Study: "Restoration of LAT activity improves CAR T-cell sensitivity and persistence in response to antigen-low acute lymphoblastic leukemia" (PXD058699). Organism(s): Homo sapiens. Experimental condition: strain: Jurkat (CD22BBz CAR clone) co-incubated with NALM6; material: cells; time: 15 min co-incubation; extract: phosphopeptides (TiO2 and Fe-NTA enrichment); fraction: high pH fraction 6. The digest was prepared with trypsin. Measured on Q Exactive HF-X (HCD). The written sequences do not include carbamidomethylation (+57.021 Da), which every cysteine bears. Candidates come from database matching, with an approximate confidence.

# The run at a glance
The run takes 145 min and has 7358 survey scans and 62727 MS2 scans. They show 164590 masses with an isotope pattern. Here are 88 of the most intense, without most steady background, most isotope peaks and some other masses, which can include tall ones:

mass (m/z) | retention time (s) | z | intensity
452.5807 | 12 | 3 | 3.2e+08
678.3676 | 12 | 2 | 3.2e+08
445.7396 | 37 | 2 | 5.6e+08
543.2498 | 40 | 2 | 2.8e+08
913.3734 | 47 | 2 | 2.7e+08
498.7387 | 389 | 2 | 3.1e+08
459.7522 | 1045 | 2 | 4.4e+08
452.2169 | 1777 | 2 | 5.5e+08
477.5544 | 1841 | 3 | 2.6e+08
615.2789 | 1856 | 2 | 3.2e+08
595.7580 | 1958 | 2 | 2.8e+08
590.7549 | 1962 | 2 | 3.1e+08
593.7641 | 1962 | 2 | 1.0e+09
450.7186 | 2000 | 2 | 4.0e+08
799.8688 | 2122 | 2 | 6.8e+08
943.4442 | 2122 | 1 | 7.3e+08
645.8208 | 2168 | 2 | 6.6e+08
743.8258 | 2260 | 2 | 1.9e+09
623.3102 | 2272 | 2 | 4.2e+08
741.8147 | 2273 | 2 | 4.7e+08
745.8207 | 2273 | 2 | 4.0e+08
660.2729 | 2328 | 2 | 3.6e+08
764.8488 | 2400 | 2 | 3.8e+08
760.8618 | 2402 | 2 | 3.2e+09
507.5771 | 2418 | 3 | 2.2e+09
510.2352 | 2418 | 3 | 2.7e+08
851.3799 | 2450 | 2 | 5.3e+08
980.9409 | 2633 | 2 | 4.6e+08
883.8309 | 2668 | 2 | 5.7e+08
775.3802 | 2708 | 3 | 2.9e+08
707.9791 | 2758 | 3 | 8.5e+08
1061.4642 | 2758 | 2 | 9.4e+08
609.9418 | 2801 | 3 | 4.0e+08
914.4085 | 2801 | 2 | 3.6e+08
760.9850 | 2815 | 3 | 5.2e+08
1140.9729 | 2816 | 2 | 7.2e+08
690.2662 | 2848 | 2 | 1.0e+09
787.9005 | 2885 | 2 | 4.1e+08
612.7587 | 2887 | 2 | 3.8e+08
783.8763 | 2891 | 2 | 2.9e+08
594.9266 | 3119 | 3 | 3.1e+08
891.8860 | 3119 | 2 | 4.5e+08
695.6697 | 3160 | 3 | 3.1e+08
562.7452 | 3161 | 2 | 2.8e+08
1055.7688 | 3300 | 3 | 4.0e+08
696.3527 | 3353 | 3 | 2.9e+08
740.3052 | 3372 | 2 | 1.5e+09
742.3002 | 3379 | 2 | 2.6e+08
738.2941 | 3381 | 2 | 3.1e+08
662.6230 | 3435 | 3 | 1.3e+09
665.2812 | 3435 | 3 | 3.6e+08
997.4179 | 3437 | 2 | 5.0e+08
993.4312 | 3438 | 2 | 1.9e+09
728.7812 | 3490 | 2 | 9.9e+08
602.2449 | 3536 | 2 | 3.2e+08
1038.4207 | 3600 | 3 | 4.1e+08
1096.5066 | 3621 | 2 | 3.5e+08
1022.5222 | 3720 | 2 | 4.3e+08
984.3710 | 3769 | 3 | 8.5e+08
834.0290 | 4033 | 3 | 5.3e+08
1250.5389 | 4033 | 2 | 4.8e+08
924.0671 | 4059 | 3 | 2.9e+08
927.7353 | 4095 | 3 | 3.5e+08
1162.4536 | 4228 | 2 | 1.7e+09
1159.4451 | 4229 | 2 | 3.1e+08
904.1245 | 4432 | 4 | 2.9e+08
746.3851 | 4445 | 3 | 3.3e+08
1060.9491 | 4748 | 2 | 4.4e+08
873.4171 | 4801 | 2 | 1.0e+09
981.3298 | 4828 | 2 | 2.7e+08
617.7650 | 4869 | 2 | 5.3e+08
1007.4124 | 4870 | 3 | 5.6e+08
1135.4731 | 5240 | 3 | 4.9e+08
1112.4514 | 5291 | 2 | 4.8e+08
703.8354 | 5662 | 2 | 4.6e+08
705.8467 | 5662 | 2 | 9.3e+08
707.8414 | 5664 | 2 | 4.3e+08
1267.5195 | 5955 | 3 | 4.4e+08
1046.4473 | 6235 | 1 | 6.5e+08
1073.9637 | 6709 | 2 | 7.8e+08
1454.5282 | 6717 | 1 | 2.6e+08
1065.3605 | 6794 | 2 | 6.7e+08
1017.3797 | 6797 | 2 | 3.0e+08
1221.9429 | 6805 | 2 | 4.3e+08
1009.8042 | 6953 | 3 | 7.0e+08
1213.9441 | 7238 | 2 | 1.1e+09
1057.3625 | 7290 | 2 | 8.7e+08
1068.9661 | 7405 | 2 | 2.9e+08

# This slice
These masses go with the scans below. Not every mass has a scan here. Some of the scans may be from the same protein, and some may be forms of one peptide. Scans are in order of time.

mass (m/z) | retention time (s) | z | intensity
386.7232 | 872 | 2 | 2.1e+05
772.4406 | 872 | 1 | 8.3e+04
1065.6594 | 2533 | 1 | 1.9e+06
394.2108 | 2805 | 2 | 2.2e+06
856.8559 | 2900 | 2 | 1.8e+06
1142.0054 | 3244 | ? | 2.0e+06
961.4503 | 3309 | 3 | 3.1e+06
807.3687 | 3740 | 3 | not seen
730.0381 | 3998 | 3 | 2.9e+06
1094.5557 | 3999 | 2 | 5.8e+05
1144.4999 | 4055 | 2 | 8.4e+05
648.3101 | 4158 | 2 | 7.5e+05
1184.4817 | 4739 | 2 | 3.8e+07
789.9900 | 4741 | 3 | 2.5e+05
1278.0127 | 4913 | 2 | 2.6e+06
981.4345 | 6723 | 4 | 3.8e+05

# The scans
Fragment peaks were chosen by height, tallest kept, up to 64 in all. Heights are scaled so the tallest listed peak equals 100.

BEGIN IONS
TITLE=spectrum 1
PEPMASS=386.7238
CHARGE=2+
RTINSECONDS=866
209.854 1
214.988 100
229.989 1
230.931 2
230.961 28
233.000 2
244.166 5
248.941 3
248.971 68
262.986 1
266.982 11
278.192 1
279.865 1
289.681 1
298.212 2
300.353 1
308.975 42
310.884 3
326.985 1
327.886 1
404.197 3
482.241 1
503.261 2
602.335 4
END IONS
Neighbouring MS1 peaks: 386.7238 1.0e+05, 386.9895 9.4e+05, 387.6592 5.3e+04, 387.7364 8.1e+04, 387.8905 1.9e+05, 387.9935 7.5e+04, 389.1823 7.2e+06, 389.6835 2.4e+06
Best candidate: AVVVCPK (prob. 0.85) or something unlisted (prob. 0.15)
Protein: Heterogeneous nuclear ribonucleoprotein U (HNRNPU, Q00839)
Assigned peaks: y(2) (244.166), y(3) (404.197), y(4) (503.261), y(5) (602.335)

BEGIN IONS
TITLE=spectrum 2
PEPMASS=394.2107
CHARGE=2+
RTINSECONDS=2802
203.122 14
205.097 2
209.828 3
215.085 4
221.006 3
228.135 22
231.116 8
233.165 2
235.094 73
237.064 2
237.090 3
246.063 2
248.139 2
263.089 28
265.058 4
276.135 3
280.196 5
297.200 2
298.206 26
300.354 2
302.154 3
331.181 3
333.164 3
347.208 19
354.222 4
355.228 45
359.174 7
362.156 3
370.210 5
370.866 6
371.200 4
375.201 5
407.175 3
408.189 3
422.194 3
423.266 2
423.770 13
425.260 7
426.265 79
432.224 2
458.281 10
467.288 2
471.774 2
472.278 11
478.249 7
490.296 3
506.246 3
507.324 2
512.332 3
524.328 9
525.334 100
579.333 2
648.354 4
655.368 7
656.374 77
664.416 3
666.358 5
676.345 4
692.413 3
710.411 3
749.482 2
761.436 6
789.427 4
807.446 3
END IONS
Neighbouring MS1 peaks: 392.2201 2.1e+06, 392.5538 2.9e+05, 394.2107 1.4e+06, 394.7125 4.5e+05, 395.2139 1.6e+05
Best candidate: MMVAGFK[+4.0251] (prob. 0.99)
Protein: Heterogeneous nuclear ribonucleoprotein U (HNRNPU, Q00839)
Assigned peaks: internal MV-CO (203.122), internal GF (205.097), internal VAG (228.135), internal MV (231.116), a(2) (235.094), b(2) (263.089), internal AGF (276.135), y(2)-H2O (280.196), y(2) (298.206), internal MVA (302.154), y(3) (355.228), internal MVAG (359.174), b(3) (362.156), internal VAGF (375.201), y(4) (426.265), y(5) (525.334), y(6) (656.374)

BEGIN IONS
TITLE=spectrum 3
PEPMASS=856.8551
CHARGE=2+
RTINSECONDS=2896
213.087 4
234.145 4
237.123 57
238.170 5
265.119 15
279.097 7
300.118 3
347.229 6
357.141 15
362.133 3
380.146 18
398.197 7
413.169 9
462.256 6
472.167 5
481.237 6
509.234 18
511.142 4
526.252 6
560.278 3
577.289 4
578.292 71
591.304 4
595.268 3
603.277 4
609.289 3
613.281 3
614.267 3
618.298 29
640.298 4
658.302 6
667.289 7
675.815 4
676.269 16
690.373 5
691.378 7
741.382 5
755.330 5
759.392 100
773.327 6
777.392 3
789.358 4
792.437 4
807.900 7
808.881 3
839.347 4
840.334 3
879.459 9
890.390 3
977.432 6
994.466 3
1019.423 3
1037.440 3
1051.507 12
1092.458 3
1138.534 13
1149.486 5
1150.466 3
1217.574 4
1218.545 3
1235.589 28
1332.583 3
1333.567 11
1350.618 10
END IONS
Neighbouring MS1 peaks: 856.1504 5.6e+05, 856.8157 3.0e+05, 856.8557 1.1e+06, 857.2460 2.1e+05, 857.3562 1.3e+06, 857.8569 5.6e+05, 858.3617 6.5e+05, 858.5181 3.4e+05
Best candidate: TYDPSGDSTLPT[+79.9663]CSK[+4.0251] (prob. 0.95)
Protein: Nucleolar protein 58 (NOP58, Q9Y2X3)
Assigned peaks: internal DP (213.087), a(2) (237.123), y(2) (238.170), b(2) (265.119), internal YD (279.097), internal DPS (300.118), internal DPSG (357.141), b(3)-H2O (362.133), b(3) (380.146), y(3) (398.197), y(4)-H3PO4 (481.237), y(10)-H3PO4 2+ (526.252), y(5)-H3PO4 (578.292), y(12)-H3PO4 2+ (618.298), y(12) 2+ (667.289), y(13)-H3PO4 2+ (675.815), y(5) (676.269), y(6)-H3PO4 (691.378), y(6) (789.358), y(8)-H3PO4 (879.459), y(7) (890.390), y(8) (977.432), b(10)-H2O (1019.423), b(10) (1037.440), y(10)-H3PO4 (1051.507), y(9) (1092.458), y(11)-H3PO4 (1138.534), y(10) (1149.486), y(12)-H3PO4 (1235.589), y(12) (1333.567), y(13)-H3PO4 (1350.618)

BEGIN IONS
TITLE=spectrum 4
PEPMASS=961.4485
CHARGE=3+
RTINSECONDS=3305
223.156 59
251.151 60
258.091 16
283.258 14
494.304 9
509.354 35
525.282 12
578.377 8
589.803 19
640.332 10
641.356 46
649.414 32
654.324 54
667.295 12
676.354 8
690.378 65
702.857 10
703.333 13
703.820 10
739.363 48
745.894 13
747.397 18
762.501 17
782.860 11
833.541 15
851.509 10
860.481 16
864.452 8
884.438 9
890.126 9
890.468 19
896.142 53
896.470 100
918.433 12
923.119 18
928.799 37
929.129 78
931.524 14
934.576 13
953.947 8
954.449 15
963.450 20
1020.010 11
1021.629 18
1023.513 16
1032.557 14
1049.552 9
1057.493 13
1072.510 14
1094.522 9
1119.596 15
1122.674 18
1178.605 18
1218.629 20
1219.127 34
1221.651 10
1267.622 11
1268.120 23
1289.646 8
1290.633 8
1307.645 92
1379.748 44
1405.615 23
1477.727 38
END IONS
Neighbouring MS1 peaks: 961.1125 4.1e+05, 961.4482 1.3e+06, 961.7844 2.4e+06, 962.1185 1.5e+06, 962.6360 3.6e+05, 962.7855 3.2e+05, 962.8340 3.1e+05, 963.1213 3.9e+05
Best candidate: HIK[+4.0251]EEPLS[+79.9663]EEEPCTSTAIAS[+79.9663]PEK[+4.0251]K[+4.0251] (prob. 0.99)
Protein: Nucleolar protein 58 (NOP58, Q9Y2X3)
Assigned peaks: a(2) (223.156), b(2) (251.151), internal PC (258.091), y(2) (283.258), b(4)-H2O (494.304), y(4) (509.354), b(9)-H3PO4 2+ (525.282), y(5)-H3PO4 (578.377), b(10)-H3PO4 2+ (589.803), b(5) (641.356), y(6)-H3PO4 (649.414), b(11)-H3PO4 2+ (654.324), y(5) (676.354), y(13)-H3PO4 2+ (690.378), b(12)-H3PO4 2+ (702.857), y(13) 2+ (739.363), y(6) (747.397), y(7)-H3PO4 (762.501), b(13)-H3PO4 2+ (782.860), y(8)-H3PO4 (833.541), b(7) (851.509), y(7) (860.481), parent-H3PO4 3+ (928.799), parent-H3PO4 3+ iso1 (929.129), y(8) (931.524), y(9)-H3PO4 (934.576), y(10)-H3PO4 (1021.629), y(9) (1032.557), b(9)-H3PO4 (1049.552), y(19)-H3PO4 2+ (1072.510), y(10) (1119.596), y(11)-H3PO4 (1122.674), b(10)-H3PO4 (1178.605), y(22)-H3PO4 2+ (1267.622), y(22)-H3PO4 2+ iso1 (1268.120), b(11)-H3PO4 (1307.645), y(13)-H3PO4 (1379.748), b(11) (1405.615), y(13) (1477.727)

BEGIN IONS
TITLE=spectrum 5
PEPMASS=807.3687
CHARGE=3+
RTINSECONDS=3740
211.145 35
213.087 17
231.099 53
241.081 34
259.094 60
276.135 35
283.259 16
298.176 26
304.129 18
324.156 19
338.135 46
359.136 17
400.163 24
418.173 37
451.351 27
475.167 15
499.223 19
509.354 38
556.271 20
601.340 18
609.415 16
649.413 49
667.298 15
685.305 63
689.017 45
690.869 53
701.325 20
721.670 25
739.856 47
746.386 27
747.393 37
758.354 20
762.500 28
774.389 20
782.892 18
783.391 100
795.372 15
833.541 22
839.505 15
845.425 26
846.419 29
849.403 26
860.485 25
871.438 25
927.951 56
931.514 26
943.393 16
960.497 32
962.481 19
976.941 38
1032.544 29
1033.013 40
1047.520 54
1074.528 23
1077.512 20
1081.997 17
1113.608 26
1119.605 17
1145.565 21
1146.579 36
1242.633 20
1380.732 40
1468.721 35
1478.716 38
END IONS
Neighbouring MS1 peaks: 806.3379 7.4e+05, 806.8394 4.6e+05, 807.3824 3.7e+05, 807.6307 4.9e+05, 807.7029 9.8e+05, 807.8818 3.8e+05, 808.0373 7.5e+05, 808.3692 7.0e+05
Relative to scan 4, the neutral mass is about 462.24 Da lighter. The peaks in common include that scan's y(2), y(4), y(6), y(7), y(8), y(9) and y(10). Moved by the same mass: scan 4's b(11) to 943.393 (b(8) here).
Best candidate: EEPLSEEEPCTSTAIAS[+79.9663]PEK[+4.0251]K[+4.0251] (prob. 0.90)
Protein: Nucleolar protein 58 (NOP58, Q9Y2X3)
Assigned peaks: a(2) (231.099), b(2)-H2O (241.081), b(2) (259.094), y(2) (283.259), internal PLS (298.176), b(3)-H2O (338.135), internal SEEE (475.167), y(4) (509.354), b(5) (556.271), y(6)-H3PO4 (649.413), b(6)-H2O (667.298), b(6) (685.305), y(6) (747.393), y(7)-H3PO4 (762.500), y(14)-NH3 2+ (795.372), y(8)-H3PO4 (833.541), y(7) (860.485), y(8) (931.514), b(8) (943.393), y(9) (1032.544), y(10) (1119.605)

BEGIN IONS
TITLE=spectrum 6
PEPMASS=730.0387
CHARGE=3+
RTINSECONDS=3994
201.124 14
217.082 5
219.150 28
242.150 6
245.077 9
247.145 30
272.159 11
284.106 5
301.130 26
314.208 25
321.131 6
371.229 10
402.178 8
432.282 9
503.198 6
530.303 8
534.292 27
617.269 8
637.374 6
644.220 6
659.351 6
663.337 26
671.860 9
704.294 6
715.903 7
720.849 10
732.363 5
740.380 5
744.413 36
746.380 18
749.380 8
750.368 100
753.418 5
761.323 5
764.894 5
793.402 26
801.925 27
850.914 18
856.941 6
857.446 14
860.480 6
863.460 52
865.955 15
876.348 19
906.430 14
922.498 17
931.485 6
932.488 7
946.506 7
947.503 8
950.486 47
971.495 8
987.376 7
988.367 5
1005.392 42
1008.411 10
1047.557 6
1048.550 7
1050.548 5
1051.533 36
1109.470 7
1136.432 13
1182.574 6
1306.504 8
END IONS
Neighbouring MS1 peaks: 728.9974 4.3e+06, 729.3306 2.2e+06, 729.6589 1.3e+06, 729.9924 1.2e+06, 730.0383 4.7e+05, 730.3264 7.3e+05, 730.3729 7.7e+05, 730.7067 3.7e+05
Best candidate: VFLQDGPAR[+6.0201]PAS[+79.9663]PEAGNTLR[+6.0201] (prob. 0.90)
Protein: Anaphase-promoting complex subunit 2 (ANAPC2, Q9UJX6)
Assigned peaks: a(2) (219.150), b(2) (247.145), y(6) (637.374), y(14)-H3PO4 2+ (715.903), y(15)-H3PO4 2+ (744.413), y(7)-NH3 (749.380), y(14) 2+ (764.894), y(15) 2+ (793.402), y(16)-H3PO4 2+ (801.925), y(16) 2+ (850.914), y(8) (863.460), y(17)-H3PO4 2+ (865.955), y(17)-NH3 2+ (906.430), y(18)-H3PO4 2+ (922.498), y(9)-H3PO4 (932.488), y(18) 2+ (971.495)

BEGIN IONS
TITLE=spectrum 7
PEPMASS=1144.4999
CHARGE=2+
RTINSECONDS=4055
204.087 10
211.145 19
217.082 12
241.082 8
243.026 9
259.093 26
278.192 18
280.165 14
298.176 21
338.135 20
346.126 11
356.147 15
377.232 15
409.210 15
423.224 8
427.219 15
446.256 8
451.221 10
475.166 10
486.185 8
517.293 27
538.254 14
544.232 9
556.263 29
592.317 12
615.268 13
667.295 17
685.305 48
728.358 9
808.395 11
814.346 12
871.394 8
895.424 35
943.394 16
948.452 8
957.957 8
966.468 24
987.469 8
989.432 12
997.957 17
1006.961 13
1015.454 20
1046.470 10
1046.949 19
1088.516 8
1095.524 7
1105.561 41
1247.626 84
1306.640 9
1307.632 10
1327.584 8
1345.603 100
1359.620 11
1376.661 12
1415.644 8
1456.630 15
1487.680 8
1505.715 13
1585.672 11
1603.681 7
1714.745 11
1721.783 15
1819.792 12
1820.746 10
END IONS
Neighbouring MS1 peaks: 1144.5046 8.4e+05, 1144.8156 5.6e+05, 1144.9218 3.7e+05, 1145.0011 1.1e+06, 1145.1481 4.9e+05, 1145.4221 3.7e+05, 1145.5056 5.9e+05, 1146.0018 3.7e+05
Compared with scan 5, the neutral mass is about 132.10 Da lighter. The peaks in common include that scan's b(2), b(5), b(6) and b(8).
Best candidate: EEPLSEEEPCTSTAIAS[+79.9663]PEK[+4.0251] (prob. 0.99)
Protein: Nucleolar protein 58 (NOP58, Q9Y2X3)
Assigned peaks: internal PL (211.145), internal SE (217.082), b(2)-H2O (241.082), b(2) (259.093), internal PLS-H2O (280.165), internal PLS (298.176), b(3)-H2O (338.135), internal SEE (346.126), b(3) (356.147), y(3) (377.232), internal EPLS (427.219), y(4)-H3PO4 (446.256), b(4)-H2O (451.221), internal SEEE (475.166), y(5)-H3PO4 (517.293), b(5)-H2O (538.254), y(4) (544.232), b(5) (556.263), y(5) (615.268), b(6)-H2O (667.295), b(6) (685.305), y(6) (728.358), b(7) (814.346), b(8) (943.394), y(18)-H3PO4 2+ (966.468), y(9) (987.469), y(18) 2+ (1015.454), y(10) (1088.516), parent-H3PO4 2+ (1095.524), y(12)-H3PO4 (1247.626), y(12)-H2O (1327.584), y(12) (1345.603), y(13)-H3PO4 (1376.661), y(13)-H2O (1456.630), y(14)-H3PO4 (1505.715), y(14)-H2O (1585.672), y(14) (1603.681), y(15)-H2O (1714.745), y(16)-H3PO4 (1721.783)

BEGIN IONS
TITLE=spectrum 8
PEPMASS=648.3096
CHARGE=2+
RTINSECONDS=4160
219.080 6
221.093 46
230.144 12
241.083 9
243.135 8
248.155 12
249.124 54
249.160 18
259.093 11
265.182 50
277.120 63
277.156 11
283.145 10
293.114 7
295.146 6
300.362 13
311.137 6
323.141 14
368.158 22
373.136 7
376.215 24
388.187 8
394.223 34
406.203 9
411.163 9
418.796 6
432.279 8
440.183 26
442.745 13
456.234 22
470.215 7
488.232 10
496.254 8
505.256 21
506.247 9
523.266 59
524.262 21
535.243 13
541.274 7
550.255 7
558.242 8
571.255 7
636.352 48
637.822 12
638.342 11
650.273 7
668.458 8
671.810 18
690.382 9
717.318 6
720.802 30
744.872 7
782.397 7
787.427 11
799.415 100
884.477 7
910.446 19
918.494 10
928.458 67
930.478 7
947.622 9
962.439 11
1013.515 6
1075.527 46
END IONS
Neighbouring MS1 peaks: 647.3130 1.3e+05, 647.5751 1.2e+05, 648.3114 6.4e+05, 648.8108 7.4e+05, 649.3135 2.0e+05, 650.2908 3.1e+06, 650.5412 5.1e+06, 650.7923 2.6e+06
Best candidate: GYFEYIEENK[+4.0251] (prob. 0.99)
Protein: Heterogeneous nuclear ribonucleoprotein U (HNRNPU, Q00839)
Assigned peaks: b(2) (221.093), internal EE-H2O (241.083), internal IE (243.135), y(2)-NH3 (248.155), internal FE-CO (249.124), internal YI-CO (249.160), internal EE (259.093), y(2) (265.182), internal FE (277.120), internal YI (277.156), internal YF-CO (283.145), internal EY (293.114), internal YF (311.137), b(3) (368.158), internal EEN (373.136), y(3)-H2O (376.215), y(3) (394.223), internal YFE (440.183), y(4)-H2O (505.256), y(4) (523.266), internal EYIE (535.243), y(5) (636.352), y(6) (799.415), y(7)-H2O (910.446), y(7) (928.458), y(8) (1075.527)

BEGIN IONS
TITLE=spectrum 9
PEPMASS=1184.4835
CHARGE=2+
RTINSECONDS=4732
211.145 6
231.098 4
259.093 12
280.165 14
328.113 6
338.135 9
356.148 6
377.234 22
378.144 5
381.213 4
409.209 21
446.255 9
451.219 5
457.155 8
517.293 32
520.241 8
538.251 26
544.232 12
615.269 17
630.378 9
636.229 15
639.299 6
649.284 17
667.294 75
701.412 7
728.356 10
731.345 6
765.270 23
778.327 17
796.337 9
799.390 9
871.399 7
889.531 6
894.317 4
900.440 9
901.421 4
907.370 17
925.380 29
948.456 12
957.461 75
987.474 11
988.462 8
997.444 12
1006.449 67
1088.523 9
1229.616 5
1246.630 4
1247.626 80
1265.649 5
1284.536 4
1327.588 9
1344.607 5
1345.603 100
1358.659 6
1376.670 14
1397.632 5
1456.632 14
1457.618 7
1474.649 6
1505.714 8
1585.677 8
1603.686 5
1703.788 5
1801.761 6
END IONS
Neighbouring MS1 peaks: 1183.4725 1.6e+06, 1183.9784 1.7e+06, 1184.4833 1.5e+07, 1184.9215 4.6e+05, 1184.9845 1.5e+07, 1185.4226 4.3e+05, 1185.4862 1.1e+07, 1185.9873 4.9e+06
Against scan 7, this peptide measures about 79.97 Da heavier. Shared peaks include scan 7's y(3), y(4), y(5), y(6), y(9), y(10), y(12) and y(14). Moved by the same mass: that scan's b(5) to 636.229, b(6) to 765.270, b(7) to 894.317.
Best candidate: EEPLS[+79.9663]EEEPCTSTAIAS[+79.9663]PEK[+4.0251] (prob. 0.99)
Protein: Nucleolar protein 58 (NOP58, Q9Y2X3)
Assigned peaks: internal PL (211.145), a(2) (231.098), b(2) (259.093), b(3)-H2O (338.135), b(3) (356.148), y(3) (377.234), internal PLS[+79.9663] (378.144), y(4)-H3PO4 (446.255), b(4)-H2O (451.219), y(5)-H3PO4 (517.293), b(5)-H3PO4 (538.251), y(4) (544.232), y(5) (615.269), y(6)-H3PO4 (630.378), b(5) (636.229), b(6)-H3PO4 (667.294), y(7)-H3PO4 (701.412), y(6) (728.356), b(6) (765.270), b(7)-H3PO4 (796.337), y(7) (799.390), b(7) (894.317), y(8) (900.440), b(8)-H3PO4 (925.380), y(9) (987.474), y(18)-H3PO4 2+ (1006.449), y(10) (1088.523), y(12)-H3PO4 (1247.626), y(12)-H2O (1327.588), y(12) (1345.603), y(13)-H3PO4 (1376.670), y(13)-H2O (1456.632), y(13)-NH3 (1457.618), y(13) (1474.649), y(14)-H3PO4 (1505.714), y(14)-H2O (1585.677), y(14) (1603.686), y(16)-H3PO4 (1801.761)

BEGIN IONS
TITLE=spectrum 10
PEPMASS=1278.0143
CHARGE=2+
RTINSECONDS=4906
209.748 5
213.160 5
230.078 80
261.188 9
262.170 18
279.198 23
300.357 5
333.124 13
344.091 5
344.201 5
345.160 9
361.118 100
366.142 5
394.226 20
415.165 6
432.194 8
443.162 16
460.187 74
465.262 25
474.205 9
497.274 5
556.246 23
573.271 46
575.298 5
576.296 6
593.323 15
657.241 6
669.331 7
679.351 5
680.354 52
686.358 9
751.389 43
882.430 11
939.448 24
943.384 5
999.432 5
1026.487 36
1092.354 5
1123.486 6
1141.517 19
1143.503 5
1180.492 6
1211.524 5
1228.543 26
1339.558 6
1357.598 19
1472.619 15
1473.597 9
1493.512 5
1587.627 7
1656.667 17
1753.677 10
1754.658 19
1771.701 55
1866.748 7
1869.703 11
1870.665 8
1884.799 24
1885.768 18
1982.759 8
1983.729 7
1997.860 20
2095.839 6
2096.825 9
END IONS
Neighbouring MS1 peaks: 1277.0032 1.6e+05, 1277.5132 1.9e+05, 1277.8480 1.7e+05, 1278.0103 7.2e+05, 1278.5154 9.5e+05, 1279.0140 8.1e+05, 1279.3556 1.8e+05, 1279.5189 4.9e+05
Best candidate: DNMVLIDS[+79.9663]DDESDSGMASQADQK[+4.0251] (prob. 0.99)
Protein: Anaphase-promoting complex subunit 2 (ANAPC2, Q9UJX6)
Assigned peaks: internal VL (213.160), b(2) (230.078), y(2)-H2O (261.188), y(2)-NH3 (262.170), y(2) (279.198), a(3) (333.124), b(3)-NH3 (344.091), internal MVL (344.201), internal NMV (345.160), b(3) (361.118), y(3) (394.226), a(4) (432.194), b(4)-NH3 (443.162), b(4) (460.187), y(4) (465.262), b(5)-NH3 (556.246), b(5) (573.271), y(5)-NH3 (576.296), y(5) (593.323), b(6)-NH3 (669.331), y(6) (680.354), b(6) (686.358), y(7) (751.389), y(8) (882.430), y(9) (939.448), y(19)-H3PO4 2+ (999.432), y(10) (1026.487), y(11) (1141.517), y(12)-NH3 (1211.524), y(12) (1228.543), y(13) (1357.598), y(14) (1472.619), y(15) (1587.627), y(16)-H3PO4 (1656.667), y(16) (1754.658), y(17)-H3PO4 (1771.701), y(18)-H3PO4 (1884.799), y(18) (1982.759), y(19)-H3PO4 (1997.860), y(19) (2095.839), y(19) iso1 (2096.825)

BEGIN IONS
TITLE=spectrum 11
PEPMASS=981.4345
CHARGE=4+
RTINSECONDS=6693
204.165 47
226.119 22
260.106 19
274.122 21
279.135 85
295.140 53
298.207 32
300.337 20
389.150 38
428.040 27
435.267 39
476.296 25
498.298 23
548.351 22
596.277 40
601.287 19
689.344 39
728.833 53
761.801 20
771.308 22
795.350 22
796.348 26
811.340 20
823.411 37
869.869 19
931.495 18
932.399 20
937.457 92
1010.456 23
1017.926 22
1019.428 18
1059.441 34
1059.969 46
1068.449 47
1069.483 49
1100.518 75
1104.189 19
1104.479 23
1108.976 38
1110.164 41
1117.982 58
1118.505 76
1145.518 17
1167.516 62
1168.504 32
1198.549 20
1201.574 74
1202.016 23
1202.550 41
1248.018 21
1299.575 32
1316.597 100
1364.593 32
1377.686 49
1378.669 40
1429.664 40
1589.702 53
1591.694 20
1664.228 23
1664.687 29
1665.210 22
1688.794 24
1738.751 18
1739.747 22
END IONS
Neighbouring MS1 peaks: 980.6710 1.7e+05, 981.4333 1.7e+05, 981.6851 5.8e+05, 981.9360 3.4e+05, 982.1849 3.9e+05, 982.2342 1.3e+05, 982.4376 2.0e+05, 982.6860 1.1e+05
Best candidate: AK[+4.0251]S[+79.9663]PQPPVEEEDEHFDDTVVCLDTYNCDLHFK[+4.0251] (prob. 0.99)
Protein: Heterogeneous nuclear ribonucleoprotein U (HNRNPU, Q00839)
Assigned peaks: b(2) (204.165), internal PQ (226.119), internal VC (260.106), internal CL (274.122), y(2) (298.207), internal CLD (389.150), y(3) (435.267), b(5)-H3PO4 (498.298), y(4) (548.351), b(5) (596.277), y(9) 2+ (601.287), y(12) 2+ (795.350), y(6) (823.411), y(7) (937.457), b(17) 2+ (1017.926), b(18)-H2O 2+ (1059.441), y(17) 2+ (1059.969), b(18) 2+ (1068.449), y(8) (1100.518), b(19)-H2O 2+ (1108.976), b(19) 2+ (1117.982), b(20)-H3PO4 2+ (1118.505), b(20) 2+ (1167.516), b(21)-H3PO4 2+ (1198.549), y(9) (1201.574), y(10)-NH3 (1299.575), y(10) (1316.597), y(11) (1429.664), y(12) (1589.702), y(27) 2+ (1664.228), y(13) (1688.794)

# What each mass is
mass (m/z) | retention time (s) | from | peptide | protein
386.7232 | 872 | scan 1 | AVVVCPK | HNRNPU
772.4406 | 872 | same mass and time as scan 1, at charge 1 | AVVVCPK | HNRNPU
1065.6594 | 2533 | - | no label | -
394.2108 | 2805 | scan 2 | MMVAGFK[+4.0251] | HNRNPU
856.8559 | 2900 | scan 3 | TYDPSGDSTLPT[+79.9663]CSK[+4.0251] | NOP58
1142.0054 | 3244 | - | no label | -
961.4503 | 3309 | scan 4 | HIK[+4.0251]EEPLS[+79.9663]EEEPCTSTAIAS[+79.9663]PEK[+4.0251]K[+4.0251] | NOP58
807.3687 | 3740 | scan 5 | EEPLSEEEPCTSTAIAS[+79.9663]PEK[+4.0251]K[+4.0251] | NOP58
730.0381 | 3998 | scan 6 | VFLQDGPAR[+6.0201]PAS[+79.9663]PEAGNTLR[+6.0201] | ANAPC2
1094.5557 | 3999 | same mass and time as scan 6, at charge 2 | VFLQDGPAR[+6.0201]PAS[+79.9663]PEAGNTLR[+6.0201] | ANAPC2
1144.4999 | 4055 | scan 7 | EEPLSEEEPCTSTAIAS[+79.9663]PEK[+4.0251] | NOP58
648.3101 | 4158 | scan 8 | GYFEYIEENK[+4.0251] | HNRNPU
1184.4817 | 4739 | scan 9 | EEPLS[+79.9663]EEEPCTSTAIAS[+79.9663]PEK[+4.0251] | NOP58
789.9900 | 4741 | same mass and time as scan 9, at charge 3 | EEPLS[+79.9663]EEEPCTSTAIAS[+79.9663]PEK[+4.0251] | NOP58
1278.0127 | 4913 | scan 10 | DNMVLIDS[+79.9663]DDESDSGMASQADQK[+4.0251] | ANAPC2
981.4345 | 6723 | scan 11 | AK[+4.0251]S[+79.9663]PQPPVEEEDEHFDDTVVCLDTYNCDLHFK[+4.0251] | HNRNPU

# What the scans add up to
- Scans 1, 2, 8 and 11: 4 peptides of Heterogeneous nuclear ribonucleoprotein U (HNRNPU, Q00839). These scans cover residues 256-265, 269-300, 537-543 and 603-609 of its 825 residues.
- Scans 3, 4, 5, 7 and 9: 4 peptides of Nucleolar protein 58 (NOP58, Q9Y2X3). These scans cover residues 427-441 and 495-518 of its 529 residues.
- Scans 6 and 10: 2 peptides of Anaphase-promoting complex subunit 2 (ANAPC2, Q9UJX6). These scans cover residues 303-322 and 725-747 of its 822 residues.